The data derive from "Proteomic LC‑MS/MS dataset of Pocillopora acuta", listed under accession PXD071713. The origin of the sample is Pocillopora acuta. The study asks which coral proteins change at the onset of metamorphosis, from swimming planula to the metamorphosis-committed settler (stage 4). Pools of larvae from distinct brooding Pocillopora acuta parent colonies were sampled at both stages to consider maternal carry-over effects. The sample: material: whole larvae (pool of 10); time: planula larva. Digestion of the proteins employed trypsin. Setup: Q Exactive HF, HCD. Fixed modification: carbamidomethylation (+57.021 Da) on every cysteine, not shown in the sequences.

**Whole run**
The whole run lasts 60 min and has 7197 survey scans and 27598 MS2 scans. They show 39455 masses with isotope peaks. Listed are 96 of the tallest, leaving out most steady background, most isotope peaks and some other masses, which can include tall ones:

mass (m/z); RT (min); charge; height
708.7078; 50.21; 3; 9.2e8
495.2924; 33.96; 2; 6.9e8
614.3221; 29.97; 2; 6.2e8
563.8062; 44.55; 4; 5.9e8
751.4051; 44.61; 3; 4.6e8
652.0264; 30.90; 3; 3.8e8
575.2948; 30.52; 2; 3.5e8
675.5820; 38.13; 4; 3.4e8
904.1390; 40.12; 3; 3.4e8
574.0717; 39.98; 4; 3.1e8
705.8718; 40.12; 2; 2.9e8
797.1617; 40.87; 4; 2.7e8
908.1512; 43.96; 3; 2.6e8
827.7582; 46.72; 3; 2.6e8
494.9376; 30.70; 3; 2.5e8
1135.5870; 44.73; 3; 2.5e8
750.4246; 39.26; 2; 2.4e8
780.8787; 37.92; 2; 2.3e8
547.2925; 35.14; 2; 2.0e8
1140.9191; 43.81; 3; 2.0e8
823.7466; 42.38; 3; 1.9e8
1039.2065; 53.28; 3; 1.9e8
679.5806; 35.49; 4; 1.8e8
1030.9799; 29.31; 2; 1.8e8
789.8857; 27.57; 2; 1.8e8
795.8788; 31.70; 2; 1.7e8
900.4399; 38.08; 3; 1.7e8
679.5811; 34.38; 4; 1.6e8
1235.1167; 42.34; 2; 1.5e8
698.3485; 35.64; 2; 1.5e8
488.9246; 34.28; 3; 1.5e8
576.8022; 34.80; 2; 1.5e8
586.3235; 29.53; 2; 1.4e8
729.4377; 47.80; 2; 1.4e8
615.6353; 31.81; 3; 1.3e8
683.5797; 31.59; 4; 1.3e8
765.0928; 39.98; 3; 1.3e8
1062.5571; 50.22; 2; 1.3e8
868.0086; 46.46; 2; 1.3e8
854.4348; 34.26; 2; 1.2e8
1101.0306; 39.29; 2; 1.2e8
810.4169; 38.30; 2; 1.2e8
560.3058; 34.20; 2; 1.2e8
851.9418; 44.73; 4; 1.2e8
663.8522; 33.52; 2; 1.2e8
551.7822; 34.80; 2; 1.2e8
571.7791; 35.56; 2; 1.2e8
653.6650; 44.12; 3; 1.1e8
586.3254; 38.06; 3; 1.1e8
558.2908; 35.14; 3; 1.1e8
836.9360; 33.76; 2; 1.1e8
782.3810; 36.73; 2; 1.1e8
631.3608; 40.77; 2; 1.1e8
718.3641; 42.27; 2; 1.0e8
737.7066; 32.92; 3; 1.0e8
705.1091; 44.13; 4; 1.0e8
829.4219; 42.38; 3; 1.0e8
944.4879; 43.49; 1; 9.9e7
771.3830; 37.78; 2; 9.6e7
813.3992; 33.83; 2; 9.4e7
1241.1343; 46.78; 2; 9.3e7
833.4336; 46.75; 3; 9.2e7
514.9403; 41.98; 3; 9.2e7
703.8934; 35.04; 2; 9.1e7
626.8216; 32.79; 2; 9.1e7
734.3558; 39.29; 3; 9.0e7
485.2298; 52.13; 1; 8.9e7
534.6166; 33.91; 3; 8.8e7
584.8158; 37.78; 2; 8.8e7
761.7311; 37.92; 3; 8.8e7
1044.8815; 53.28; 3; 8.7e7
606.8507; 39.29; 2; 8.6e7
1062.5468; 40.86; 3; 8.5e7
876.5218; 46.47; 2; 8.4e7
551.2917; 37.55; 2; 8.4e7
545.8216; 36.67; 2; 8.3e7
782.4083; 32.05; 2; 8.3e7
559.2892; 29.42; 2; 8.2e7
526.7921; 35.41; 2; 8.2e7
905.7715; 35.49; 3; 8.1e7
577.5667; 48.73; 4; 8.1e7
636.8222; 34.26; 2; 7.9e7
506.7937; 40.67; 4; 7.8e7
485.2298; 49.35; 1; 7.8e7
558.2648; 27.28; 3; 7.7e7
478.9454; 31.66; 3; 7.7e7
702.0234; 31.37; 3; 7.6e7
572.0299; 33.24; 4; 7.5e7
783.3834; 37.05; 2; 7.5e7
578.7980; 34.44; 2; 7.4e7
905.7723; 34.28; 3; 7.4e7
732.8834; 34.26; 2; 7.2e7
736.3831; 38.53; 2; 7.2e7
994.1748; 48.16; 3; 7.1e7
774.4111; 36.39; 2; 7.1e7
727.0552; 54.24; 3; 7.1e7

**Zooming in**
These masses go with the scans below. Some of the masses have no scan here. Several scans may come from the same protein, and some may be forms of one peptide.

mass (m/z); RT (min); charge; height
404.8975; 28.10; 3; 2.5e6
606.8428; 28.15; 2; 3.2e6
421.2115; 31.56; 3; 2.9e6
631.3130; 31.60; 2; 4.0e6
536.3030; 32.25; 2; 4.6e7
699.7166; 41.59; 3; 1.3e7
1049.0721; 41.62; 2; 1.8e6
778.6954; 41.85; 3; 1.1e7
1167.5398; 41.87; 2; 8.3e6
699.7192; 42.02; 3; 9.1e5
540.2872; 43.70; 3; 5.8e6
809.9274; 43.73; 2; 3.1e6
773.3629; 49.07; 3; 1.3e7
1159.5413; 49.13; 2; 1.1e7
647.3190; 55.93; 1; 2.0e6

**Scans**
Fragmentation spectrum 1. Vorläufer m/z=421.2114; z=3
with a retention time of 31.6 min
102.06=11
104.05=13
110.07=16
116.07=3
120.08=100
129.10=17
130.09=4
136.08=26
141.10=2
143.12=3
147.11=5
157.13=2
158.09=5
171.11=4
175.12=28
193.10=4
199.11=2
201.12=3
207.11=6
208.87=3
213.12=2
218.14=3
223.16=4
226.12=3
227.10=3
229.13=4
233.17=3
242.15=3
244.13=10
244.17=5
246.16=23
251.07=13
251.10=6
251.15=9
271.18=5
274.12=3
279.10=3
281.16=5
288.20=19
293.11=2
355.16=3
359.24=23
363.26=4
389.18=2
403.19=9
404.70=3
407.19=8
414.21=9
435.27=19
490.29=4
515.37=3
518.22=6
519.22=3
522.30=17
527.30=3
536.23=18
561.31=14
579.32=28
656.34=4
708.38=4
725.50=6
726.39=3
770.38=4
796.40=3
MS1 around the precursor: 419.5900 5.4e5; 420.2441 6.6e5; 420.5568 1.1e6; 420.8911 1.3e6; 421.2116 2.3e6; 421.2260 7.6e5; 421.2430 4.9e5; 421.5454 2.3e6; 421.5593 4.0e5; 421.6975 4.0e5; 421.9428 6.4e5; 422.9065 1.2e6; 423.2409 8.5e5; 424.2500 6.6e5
Peak annotations: y1 +R = 175.12; y2 +L = 288.20; y3 +F = 435.27; y3++ = 218.14; y4 +S = 522.30; y5 +G = 579.32; y6 +F = 726.39; b2 +KD = 244.13; b3 +Y = 407.19; b4 +E = 536.23; y1-NH3 = 158.09; y2-NH3 = 271.18; y5-H2O = 561.31; y5-H2O++ = 281.16; y6-H2O = 708.38; b2-H2O = 226.12; b2-NH3 = 227.10; b3-H2O = 389.18; b4-H2O = 518.22; int DY-CO = 251.10; int DY = 279.10; int YE = 293.11; imm(E) = 102.06; imm(F) = 120.08; imm(Y) = 136.08
First choice: KDYEFGSFLR
How sure: 99%
Runners-up: nothing close
From: Lipoxygenase domain-containing protein (PMEA_00015756, A0AAU9X1T8, Pocillopora meandrina)
Likely also present: YLHLENMLAR, 3+, precursor 420.56. Ions: y2 = 246.16; y3 = 359.24; b3 = 414.21; b4 = 527.30; b5 = 656.34; b6 = 770.38

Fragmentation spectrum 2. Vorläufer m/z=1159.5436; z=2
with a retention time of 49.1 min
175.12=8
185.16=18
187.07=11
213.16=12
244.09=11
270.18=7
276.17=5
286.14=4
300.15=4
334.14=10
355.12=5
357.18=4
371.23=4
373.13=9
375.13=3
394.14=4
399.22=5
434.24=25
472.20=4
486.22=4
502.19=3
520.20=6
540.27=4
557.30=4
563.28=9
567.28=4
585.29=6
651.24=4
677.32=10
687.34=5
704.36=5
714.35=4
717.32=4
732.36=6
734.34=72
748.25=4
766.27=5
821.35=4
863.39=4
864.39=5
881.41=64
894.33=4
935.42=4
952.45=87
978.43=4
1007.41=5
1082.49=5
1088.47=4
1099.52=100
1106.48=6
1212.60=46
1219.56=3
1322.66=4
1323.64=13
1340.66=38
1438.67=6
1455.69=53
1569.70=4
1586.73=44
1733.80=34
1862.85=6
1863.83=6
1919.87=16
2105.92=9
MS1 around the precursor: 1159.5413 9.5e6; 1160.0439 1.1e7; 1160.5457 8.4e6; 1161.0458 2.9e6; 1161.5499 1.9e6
Peak annotations: y1 +R = 175.12; y2 +T = 276.17; y4 +GT = 434.24; y5 +E = 563.28; y6 +N = 677.32; y7 +G = 734.34; y8 +F = 881.41; y9 +A = 952.45; y10 +F = 1099.52; y11 +L = 1212.60; y12 +Q = 1340.66; y13 +D = 1455.69; y14 +M = 1586.73; y15 +F = 1733.80; y16 +E = 1862.85; y17 +G = 1919.87; y19 +GE = 2105.92; b2 +LV = 213.16; b3 +G = 270.18; b4 +E = 399.22; b6 +GE = 585.29; b7 +F = 732.36; b8 +M = 863.39; b9 +D = 978.43; b10 +Q = 1106.48; b11 +L = 1219.56; y7-NH3 = 717.32; y8-NH3 = 864.39; y9-NH3 = 935.42; y10-NH3 = 1082.49; y12-H2O = 1322.66; y12-NH3 = 1323.64; y13-NH3 = 1438.67; y14-NH3 = 1569.70; b6-H2O = 567.28; b7-H2O = 714.35; b10-H2O = 1088.47; a2 = 185.16; a4 = 371.23; a7 = 704.36; int GE = 187.07; int DQ = 244.09; int VGE = 286.14; int GEF = 334.14; int DQL = 357.18; int GEGE = 373.13; int MDQ = 375.13; int FMD = 394.14
First choice: LVGEGEFMDQLFAFGNEGTTR
How sure: 99%
Runners-up: nothing close
From: Lipoxygenase domain-containing protein (PMEA_00015756, A0AAU9X1T8, Pocillopora meandrina)

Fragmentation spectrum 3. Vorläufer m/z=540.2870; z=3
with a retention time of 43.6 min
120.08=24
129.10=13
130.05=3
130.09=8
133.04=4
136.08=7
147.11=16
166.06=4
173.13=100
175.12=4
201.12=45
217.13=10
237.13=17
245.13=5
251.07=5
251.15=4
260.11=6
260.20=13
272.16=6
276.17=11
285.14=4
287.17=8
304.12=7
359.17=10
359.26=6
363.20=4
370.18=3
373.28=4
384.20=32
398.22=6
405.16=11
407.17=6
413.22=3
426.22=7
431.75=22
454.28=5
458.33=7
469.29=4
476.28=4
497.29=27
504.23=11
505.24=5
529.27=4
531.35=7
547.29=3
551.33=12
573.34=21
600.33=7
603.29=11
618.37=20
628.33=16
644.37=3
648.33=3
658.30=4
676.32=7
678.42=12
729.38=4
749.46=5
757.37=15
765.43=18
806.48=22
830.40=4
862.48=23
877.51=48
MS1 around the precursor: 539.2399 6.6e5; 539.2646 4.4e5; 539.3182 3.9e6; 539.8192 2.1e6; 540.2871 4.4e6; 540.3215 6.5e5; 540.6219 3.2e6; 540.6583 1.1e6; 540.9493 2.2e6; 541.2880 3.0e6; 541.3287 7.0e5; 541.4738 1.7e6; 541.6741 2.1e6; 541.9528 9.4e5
Peak annotations: y1 +K = 147.11; y2 +L = 260.20; y3 +V = 359.26; y4 +V = 458.33; y5 +C = 618.37; y6 +F = 765.43; y7 +P = 862.48; y7++ = 431.75; b2 +VH = 237.13; b3 +F = 384.20; b4 +L = 497.29; b5 +M = 628.33; b6 +E = 757.37; y1-H2O = 129.10; y1-NH3 = 130.09; b6-H2O++ = 370.18; a4 = 469.29; a5 = 600.33; a6 = 729.38; int CVV = 359.17; int HFL = 398.22; int PFC = 405.16; int FCV = 407.17; int PFCV = 504.23; int PFCVV = 603.29; imm(F) = 120.08; imm(C(cam)) = 133.04
First choice: VHFLMEPFCVVLK
How sure: 99%
Runners-up: nothing close
From: Lipoxygenase domain-containing protein (PMEA_00015756, A0AAU9X1T8, Pocillopora meandrina)

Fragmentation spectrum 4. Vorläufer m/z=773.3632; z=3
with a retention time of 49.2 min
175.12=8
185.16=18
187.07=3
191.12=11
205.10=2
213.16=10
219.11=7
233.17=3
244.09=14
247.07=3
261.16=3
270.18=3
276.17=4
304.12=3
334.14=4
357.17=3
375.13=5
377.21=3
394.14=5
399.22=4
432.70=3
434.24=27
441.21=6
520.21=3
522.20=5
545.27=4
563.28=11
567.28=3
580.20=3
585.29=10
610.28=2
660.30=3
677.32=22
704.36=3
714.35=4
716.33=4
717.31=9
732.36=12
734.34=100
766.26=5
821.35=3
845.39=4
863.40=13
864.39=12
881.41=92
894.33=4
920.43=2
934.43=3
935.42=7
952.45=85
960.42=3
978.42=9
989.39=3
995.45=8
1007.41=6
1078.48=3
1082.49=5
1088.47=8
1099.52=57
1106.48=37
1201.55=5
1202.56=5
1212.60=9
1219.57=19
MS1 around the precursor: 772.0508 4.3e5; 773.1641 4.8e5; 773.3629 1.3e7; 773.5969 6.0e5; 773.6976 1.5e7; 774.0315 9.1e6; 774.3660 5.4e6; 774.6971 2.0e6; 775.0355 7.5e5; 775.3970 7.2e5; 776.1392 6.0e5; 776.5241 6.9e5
Same neutral mass as scan 2, at another charge and at about the same time. The peaks in common include scan 2's y4, y5, y6, y7, y8, y9, y10 and y11.
Peak annotations: y1 +R = 175.12; y2 +T = 276.17; y3 +T = 377.21; y4 +G = 434.24; y5 +E = 563.28; y6 +N = 677.32; y7 +G = 734.34; y8 +F = 881.41; y8++ = 441.21; y9 +A = 952.45; y10 +F = 1099.52; y11 +L = 1212.60; b2 +LV = 213.16; b3 +G = 270.18; b4 +E = 399.22; b6 +GE = 585.29; b7 +F = 732.36; b8 +M = 863.40; b9 +D = 978.42; b10 +Q = 1106.48; b11 +L = 1219.57; y5-H2O = 545.27; y6-NH3 = 660.30; y7-H2O = 716.33; y7-NH3 = 717.31; y8-NH3 = 864.39; y8-NH3++ = 432.70; y9-H2O = 934.43; y9-NH3 = 935.42; y10-NH3 = 1082.49; b6-H2O = 567.28; b7-H2O = 714.35; b8-H2O = 845.39; b10-H2O = 1088.47; b11-H2O = 1201.55; a2 = 185.16; a7 = 704.36; int GE = 187.07; int FA-CO = 191.12; int FG = 205.10; int FA = 219.11; int LF-CO = 233.17; int DQ = 244.09; int MD = 247.07; int LF = 261.16; int GEF = 334.14; int DQL = 357.17; int MDQ = 375.13; int FMD = 394.14; int FMDQ = 522.20; b11-H2O isotope = 1202.56
First choice: LVGEGEFMDQLFAFGNEGTTR
How sure: 99%
Runners-up: nothing close
From: Lipoxygenase domain-containing protein (PMEA_00015756, A0AAU9X1T8, Pocillopora meandrina)

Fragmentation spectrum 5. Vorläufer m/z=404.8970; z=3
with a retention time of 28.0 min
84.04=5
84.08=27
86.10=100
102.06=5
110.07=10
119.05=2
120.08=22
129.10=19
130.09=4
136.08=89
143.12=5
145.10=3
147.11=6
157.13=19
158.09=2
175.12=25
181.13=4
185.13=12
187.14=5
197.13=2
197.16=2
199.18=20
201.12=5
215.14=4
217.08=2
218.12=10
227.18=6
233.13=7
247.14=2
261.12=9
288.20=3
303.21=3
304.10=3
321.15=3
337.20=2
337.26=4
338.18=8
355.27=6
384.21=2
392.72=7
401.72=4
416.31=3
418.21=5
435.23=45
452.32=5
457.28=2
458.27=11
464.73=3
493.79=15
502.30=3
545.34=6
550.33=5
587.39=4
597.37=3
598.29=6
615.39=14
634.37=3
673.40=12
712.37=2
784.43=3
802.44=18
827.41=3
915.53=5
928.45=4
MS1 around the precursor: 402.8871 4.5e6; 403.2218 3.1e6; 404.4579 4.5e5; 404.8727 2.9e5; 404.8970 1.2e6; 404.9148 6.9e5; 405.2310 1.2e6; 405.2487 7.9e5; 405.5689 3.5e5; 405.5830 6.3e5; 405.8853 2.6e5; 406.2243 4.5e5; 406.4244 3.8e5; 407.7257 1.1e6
Peak annotations: y1 +R = 175.12; y2 +Y = 338.18; y3 +P = 435.23; y3++ = 218.12; b3 +KLL = 355.27; b4 +P = 452.32; b5 +Y = 615.39; y1-NH3 = 158.09; y2-NH3 = 321.15; y3-NH3 = 418.21; b3-H2O = 337.26; b5-H2O = 597.37; a5 = 587.39; int PY-CO = 233.13; int PY = 261.12; imm(K-NH3) = 84.08; imm(L/I) = 86.10; imm(Y) = 136.08
First choice: KLLPYYPYR
How sure: 99%
Runners-up: nothing close
From: Lipoxygenase domain-containing protein (PMEA_00015756, A0AAU9X1T8, Pocillopora meandrina)
Likely also present: ILALEQELKR, 3+, precursor 404.91. Ions: b2 = 227.18; y2 = 303.21; y4 = 545.34; y5 = 673.40; y6 = 802.44; y7 = 915.53

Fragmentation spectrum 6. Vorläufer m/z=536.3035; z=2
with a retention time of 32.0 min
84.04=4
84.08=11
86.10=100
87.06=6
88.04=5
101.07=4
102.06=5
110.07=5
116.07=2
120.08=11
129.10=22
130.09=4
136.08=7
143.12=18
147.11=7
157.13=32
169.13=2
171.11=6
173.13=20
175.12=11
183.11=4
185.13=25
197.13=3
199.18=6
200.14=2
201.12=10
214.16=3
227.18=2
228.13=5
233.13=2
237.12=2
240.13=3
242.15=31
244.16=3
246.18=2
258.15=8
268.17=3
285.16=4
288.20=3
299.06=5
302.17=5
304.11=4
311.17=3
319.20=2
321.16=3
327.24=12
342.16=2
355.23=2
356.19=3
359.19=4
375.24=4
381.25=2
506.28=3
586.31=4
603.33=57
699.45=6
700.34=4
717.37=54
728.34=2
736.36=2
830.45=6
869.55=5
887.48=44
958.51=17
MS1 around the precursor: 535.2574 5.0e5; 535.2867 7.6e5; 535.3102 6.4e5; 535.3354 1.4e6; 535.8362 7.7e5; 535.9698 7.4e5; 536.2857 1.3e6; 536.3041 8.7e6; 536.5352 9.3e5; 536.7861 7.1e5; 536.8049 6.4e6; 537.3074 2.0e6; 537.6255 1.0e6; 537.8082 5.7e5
Peak annotations: y1 +R = 175.12; y2 +L = 288.20; y3 +S = 375.24; y4 +M = 506.28; y5 +P = 603.33; y5++ = 302.17; y6 +N = 717.37; y6++ = 359.19; y7 +I = 830.45; y8 +G = 887.48; y9 +A = 958.51; b2 +LA = 185.13; b3 +G = 242.15; b4 +I = 355.23; y5-NH3 = 586.31; y6-NH3 = 700.34; a2 = 157.13; a3 = 214.16; a4 = 327.24; int GI-CO = 143.12; int GI = 171.11; int SL-CO = 173.13; int SL-H2O = 183.11; int IN-CO = 200.14; int SL = 201.12; int IN = 228.13; int GIN = 285.16; int AGIN = 356.19; imm(L/I) = 86.10; imm(N) = 87.06
First choice: LAGINPMSLR
How sure: 99%
Runners-up: nothing close
From: Lipoxygenase domain-containing protein (PMEA_00015756, A0AAU9X1T8, Pocillopora meandrina)

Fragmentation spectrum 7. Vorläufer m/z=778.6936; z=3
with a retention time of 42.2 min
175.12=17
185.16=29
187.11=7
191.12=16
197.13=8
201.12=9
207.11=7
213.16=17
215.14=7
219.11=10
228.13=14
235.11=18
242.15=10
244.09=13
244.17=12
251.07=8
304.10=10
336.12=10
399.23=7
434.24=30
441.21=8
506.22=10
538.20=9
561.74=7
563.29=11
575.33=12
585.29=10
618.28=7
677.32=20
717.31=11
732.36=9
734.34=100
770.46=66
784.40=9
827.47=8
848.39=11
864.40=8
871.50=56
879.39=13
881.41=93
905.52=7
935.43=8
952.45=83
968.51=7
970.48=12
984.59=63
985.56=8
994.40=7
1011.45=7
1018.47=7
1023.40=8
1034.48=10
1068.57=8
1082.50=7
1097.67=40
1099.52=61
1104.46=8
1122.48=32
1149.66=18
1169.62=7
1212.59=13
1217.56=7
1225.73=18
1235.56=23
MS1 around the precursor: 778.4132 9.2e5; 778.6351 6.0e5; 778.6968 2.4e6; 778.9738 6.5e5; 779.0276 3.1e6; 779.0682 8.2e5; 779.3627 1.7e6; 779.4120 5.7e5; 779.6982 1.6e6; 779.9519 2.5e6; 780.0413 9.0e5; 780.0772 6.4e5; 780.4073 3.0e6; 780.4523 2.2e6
Relative to scan 2, this peptide measures about 15.99 Da heavier. The peaks in common include that scan's y4, y5, y6, y7, y8, y9, y10 and y11. Moved by the same mass: scan 2's b8 to 879.39, b10 to 1122.48, b11 to 1235.56.
Peak annotations: y1 +R = 175.12; y4 +GTT = 434.24; y5 +E = 563.29; y6 +N = 677.32; y7 +G = 734.34; y8 +F = 881.41; y8++ = 441.21; y9 +A = 952.45; y10 +F = 1099.52; y11 +L = 1212.59; b2 +LV = 213.16; b4 +GE = 399.23; b6 +GE = 585.29; b7 +F = 732.36; b8 +M(+15.99) = 879.39; b10 +DQ = 1122.48; b11 +L = 1235.56; y7-NH3 = 717.31; y8-NH3 = 864.40; y9-NH3 = 935.43; y10-NH3 = 1082.50; b10-H2O = 1104.46; b11-H2O = 1217.56; a2 = 185.16; int FA-CO = 191.12; int FA = 219.11; int QL = 242.15; int DQ = 244.09; int FM(+15.99)DQ = 538.20
First choice: LVGEGEFM(+15.99)DQLFAFGNEGTTR
How sure: 99%
Runners-up: nothing close
From: Lipoxygenase domain-containing protein (PMEA_00015756, A0AAU9X1T8, Pocillopora meandrina)

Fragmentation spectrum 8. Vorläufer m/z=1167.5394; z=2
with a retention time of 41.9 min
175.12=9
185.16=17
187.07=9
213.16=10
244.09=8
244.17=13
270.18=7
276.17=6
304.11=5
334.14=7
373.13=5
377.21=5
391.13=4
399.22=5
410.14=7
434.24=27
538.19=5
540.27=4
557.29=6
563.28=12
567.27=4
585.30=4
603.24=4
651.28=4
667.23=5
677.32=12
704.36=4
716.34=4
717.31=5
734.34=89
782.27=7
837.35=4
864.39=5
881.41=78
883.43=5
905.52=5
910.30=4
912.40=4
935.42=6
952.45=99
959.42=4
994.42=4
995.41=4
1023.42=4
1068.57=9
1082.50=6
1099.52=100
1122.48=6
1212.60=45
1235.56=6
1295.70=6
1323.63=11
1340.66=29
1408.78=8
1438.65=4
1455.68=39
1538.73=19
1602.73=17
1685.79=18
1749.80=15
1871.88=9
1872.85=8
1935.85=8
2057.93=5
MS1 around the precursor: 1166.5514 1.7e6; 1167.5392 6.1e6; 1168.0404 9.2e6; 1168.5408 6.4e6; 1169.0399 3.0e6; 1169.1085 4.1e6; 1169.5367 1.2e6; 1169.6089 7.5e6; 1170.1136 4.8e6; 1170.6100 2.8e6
The same neutral mass as scan 7, in a different charge state and at about the same time. Recurring here: scan 7's y4, y5, y6, y7, y8, y9, y10 and y11.
Peak annotations: y1 +R = 175.12; y2 +T = 276.17; y3 +T = 377.21; y4 +G = 434.24; y5 +E = 563.28; y6 +N = 677.32; y7 +G = 734.34; y8 +F = 881.41; y9 +A = 952.45; y10 +F = 1099.52; y11 +L = 1212.60; y12 +Q = 1340.66; y13 +D = 1455.68; y14 +M(+15.99) = 1602.73; y15 +F = 1749.80; y17 +GE = 1935.85; b2 +LV = 213.16; b3 +G = 270.18; b4 +E = 399.22; b9 = 994.42; b10 +Q = 1122.48; b11 +L = 1235.56; y7-H2O = 716.34; y8-NH3 = 864.39; y9-NH3 = 935.42; y10-NH3 = 1082.50; y12-NH3 = 1323.63; y13-NH3 = 1438.65; y14-CH4SO = 1538.73; y15-CH4SO = 1685.79; y17-H2O++ = 959.42; y19-CH4SO = 2057.93; b6-H2O = 567.27; a2 = 185.16; int GE = 187.07; int DQ = 244.09; int GEF = 334.14; int GEGE = 373.13; int M(+15.99)DQ = 391.13; int FM(+15.99)D = 410.14; int FM(+15.99)DQ = 538.19
First choice: LVGEGEFM(+15.99)DQLFAFGNEGTTR
How sure: 99%
Runners-up: nothing close
From: Lipoxygenase domain-containing protein (PMEA_00015756, A0AAU9X1T8, Pocillopora meandrina)

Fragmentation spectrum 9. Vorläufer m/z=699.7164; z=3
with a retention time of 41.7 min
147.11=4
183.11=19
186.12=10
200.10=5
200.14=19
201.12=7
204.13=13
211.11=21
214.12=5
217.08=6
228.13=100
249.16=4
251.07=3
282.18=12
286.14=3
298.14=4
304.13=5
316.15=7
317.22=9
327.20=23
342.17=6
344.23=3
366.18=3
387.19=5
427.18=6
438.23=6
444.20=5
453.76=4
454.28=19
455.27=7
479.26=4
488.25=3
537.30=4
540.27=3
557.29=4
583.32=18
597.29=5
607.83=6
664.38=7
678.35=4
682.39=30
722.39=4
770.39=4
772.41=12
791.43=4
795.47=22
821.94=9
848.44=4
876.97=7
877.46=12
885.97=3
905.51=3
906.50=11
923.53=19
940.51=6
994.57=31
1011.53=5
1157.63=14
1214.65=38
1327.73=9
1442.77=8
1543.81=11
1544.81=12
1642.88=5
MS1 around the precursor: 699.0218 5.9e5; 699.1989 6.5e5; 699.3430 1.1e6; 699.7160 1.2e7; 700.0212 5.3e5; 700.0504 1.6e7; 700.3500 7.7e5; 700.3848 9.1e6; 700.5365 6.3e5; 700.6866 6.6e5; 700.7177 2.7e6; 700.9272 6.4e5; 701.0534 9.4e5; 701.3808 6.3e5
Peak annotations: y1 +K = 147.11; y2 +G = 204.13; y3 +L = 317.22; y4 +H = 454.28; y5 +E = 583.32; y6 +V = 682.39; y7 +I = 795.47; y8 +Q = 923.53; y9 +A = 994.57; y10 +Y = 1157.63; y11 +G = 1214.65; y11++ = 607.83; y12 +L = 1327.73; y12++ = 664.38; y13 +D = 1442.77; y14 +T = 1543.81; y14++ = 772.41; y15 +V = 1642.88; y15++ = 821.94; y16++ +Q = 885.97; b2 +LN = 228.13; b3 +V = 327.20; b9 = 940.51; y2-H2O = 186.12; y8-NH3 = 906.50; y8-NH3++ = 453.76; y16-H2O++ = 876.97; y16-NH3++ = 877.46; b2-NH3 = 211.11; b4-NH3 = 438.23; b5-NH3 = 537.30; a2 = 200.14; int VT-H2O = 183.11; int AQ = 200.10; int VT = 201.12; int NV = 214.12; int TD = 217.08; int DLG = 286.14; int VTD-H2O = 298.14; int VTD = 316.15; int VEH = 366.18; int TDLG = 387.19; int IVEH = 479.26; y14 isotope = 1544.81
First choice: LNVQVTDLGYAQIVEHLGK
How sure: 99%
Runners-up: nothing close
From: Lipoxygenase domain-containing protein (PMEA_00015756, A0AAU9X1T8, Pocillopora meandrina)

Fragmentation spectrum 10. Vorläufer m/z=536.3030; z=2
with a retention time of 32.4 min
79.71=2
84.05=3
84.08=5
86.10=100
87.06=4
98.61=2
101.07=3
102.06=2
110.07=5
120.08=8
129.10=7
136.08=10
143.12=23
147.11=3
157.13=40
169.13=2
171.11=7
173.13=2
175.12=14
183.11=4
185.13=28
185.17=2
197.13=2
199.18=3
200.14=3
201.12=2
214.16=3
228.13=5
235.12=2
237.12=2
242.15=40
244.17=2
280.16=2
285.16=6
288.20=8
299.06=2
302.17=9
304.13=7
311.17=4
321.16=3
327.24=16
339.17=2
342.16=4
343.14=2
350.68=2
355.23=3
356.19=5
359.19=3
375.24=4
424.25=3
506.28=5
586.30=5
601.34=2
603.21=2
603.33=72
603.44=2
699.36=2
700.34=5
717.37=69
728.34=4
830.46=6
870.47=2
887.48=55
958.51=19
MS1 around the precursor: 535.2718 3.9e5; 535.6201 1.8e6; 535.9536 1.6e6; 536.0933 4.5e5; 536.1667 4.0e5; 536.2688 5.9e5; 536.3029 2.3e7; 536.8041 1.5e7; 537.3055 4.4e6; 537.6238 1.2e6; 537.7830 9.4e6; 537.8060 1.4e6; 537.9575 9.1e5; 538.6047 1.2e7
Same precursor as scan 6 and at about the same time. The peaks in common include scan 6's y4, y5, y5++, y6, y6++, y7, y8 and y9.
Peak annotations: y1 +R = 175.12; y2 +L = 288.20; y3 +S = 375.24; y4 +M = 506.28; y5 +P = 603.33; y5++ = 302.17; y6 +N = 717.37; y6++ = 359.19; y7 +I = 830.46; y8 +G = 887.48; y9 +A = 958.51; b2 +LA = 185.13; b3 +G = 242.15; b4 +I = 355.23; y5-NH3 = 586.30; y6-H2O = 699.36; y6-NH3 = 700.34; y6-NH3++ = 350.68; a2 = 157.13; a3 = 214.16; a4 = 327.24; int GI-CO = 143.12; int GI = 171.11; int SL-CO = 173.13; int SL-H2O = 183.11; int IN-CO = 200.14; int SL = 201.12; int IN = 228.13; int GIN = 285.16; int NPM = 343.14; int AGIN = 356.19; imm(L/I) = 86.10; imm(N) = 87.06
First choice: LAGINPMSLR
How sure: 99%
Runners-up: nothing close
From: Lipoxygenase domain-containing protein (PMEA_00015756, A0AAU9X1T8, Pocillopora meandrina)

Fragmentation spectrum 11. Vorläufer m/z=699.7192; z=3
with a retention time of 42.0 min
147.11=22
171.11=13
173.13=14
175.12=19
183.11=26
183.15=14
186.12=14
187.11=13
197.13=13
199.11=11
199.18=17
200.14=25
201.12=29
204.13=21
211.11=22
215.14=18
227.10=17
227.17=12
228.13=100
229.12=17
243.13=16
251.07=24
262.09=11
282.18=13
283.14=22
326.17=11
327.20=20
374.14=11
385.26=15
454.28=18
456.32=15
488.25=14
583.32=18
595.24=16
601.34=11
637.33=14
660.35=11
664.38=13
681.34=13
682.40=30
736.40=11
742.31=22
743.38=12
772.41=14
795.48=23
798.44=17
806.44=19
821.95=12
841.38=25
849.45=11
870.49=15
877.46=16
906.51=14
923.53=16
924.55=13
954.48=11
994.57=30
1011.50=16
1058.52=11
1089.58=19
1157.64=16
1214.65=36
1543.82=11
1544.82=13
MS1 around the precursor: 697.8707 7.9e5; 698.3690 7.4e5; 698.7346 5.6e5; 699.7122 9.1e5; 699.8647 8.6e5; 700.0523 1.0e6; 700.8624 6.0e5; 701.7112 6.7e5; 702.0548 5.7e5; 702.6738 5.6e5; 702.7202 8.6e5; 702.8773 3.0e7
The same precursor as scan 9 and at about the same time. Shared peaks include scan 9's y8, y9, y10, y11, y12++, y14, y14++ and y15++.
Peak annotations: y1 +K = 147.11; y2 +G = 204.13; y4 +HL = 454.28; y5 +E = 583.32; y7 +IV = 795.48; y8 +Q = 923.53; y9 +A = 994.57; y10 +Y = 1157.64; y11 +G = 1214.65; y12++ +L = 664.38; y14 +TD = 1543.82; y14++ = 772.41; y15++ +V = 821.95; b2 +LN = 228.13; b3 +V = 327.20; y2-H2O = 186.12; y2-NH3 = 187.11; y8-NH3 = 906.51; y16-NH3++ = 877.46; b2-NH3 = 211.11; a2 = 200.14; y14 isotope = 1544.82
First choice: LNVQVTDLGYAQIVEHLGK
How sure: 99%
Runners-up: nothing close
From: Lipoxygenase domain-containing protein (PMEA_00015756, A0AAU9X1T8, Pocillopora meandrina)

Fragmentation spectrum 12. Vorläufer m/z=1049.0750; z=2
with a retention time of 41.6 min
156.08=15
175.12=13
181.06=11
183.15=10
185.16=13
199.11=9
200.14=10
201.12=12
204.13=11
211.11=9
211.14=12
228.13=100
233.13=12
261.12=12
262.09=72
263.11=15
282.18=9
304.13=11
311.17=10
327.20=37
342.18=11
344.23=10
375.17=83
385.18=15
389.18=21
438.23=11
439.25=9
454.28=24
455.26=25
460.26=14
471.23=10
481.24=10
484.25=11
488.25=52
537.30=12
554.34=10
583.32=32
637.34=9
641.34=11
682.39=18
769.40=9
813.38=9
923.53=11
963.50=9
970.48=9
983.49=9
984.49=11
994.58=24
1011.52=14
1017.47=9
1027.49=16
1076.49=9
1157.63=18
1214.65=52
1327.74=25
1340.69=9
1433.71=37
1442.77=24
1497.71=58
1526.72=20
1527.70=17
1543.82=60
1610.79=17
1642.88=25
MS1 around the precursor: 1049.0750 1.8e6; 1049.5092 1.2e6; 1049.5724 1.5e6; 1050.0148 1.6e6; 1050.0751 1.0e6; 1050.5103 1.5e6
The same neutral mass as scan 11, at another charge and at about the same time. The peaks in common include scan 11's y2, y4, y5, y8, y9, y10, y11 and y14.
Peak annotations: y2 +GK = 204.13; y4 +HL = 454.28; y5 +E = 583.32; y6 +V = 682.39; y8 +QI = 923.53; y9 +A = 994.58; y10 +Y = 1157.63; y11 +G = 1214.65; y12 +L = 1327.74; y13 +D = 1442.77; y14 +T = 1543.82; y15 +V = 1642.88; b2 +LN = 228.13; b3 +V = 327.20; b4 +Q = 455.26; b5 +V = 554.34; b2-NH3 = 211.11; b4-NH3 = 438.23; b5-NH3 = 537.30; a2 = 200.14; int VT = 201.12; int NVQ = 342.18
First choice: LNVQVTDLGYAQIVEHLGK
How sure: 99%
Runners-up: nothing close
From: Lipoxygenase domain-containing protein (PMEA_00015756, A0AAU9X1T8, Pocillopora meandrina)

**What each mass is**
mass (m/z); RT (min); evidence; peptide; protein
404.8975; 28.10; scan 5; KLLPYYPYR; Lipoxygenase domain-containing protein (A0AAU9X1T8)
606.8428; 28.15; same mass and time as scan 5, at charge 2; KLLPYYPYR; Lipoxygenase domain-containing protein (A0AAU9X1T8)
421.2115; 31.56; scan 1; KDYEFGSFLR; Lipoxygenase domain-containing protein (A0AAU9X1T8)
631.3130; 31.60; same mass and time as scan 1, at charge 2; KDYEFGSFLR; Lipoxygenase domain-containing protein (A0AAU9X1T8)
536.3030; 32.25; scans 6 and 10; LAGINPMSLR; Lipoxygenase domain-containing protein (A0AAU9X1T8)
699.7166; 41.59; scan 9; LNVQVTDLGYAQIVEHLGK; Lipoxygenase domain-containing protein (A0AAU9X1T8)
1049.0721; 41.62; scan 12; LNVQVTDLGYAQIVEHLGK; Lipoxygenase domain-containing protein (A0AAU9X1T8)
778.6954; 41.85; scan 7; LVGEGEFM(+15.99)DQLFAFGNEGTTR; Lipoxygenase domain-containing protein (A0AAU9X1T8)
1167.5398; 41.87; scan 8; LVGEGEFM(+15.99)DQLFAFGNEGTTR; Lipoxygenase domain-containing protein (A0AAU9X1T8)
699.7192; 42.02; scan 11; LNVQVTDLGYAQIVEHLGK; Lipoxygenase domain-containing protein (A0AAU9X1T8)
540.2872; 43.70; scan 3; VHFLMEPFCVVLK; Lipoxygenase domain-containing protein (A0AAU9X1T8)
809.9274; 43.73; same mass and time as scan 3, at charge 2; VHFLMEPFCVVLK; Lipoxygenase domain-containing protein (A0AAU9X1T8)
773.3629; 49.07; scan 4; LVGEGEFMDQLFAFGNEGTTR; Lipoxygenase domain-containing protein (A0AAU9X1T8)
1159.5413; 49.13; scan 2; LVGEGEFMDQLFAFGNEGTTR; Lipoxygenase domain-containing protein (A0AAU9X1T8)
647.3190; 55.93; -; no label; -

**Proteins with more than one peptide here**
- Scans 1, 2, 3, 4, 5, 6, 7, 8, 9, 10, 11 and 12: 6 peptides of Lipoxygenase domain-containing protein (PMEA_00015756, A0AAU9X1T8, Pocillopora meandrina). These scans cover residues 123-132, 267-298, 329-349, 378-386 and 416-425 of its 589 residues.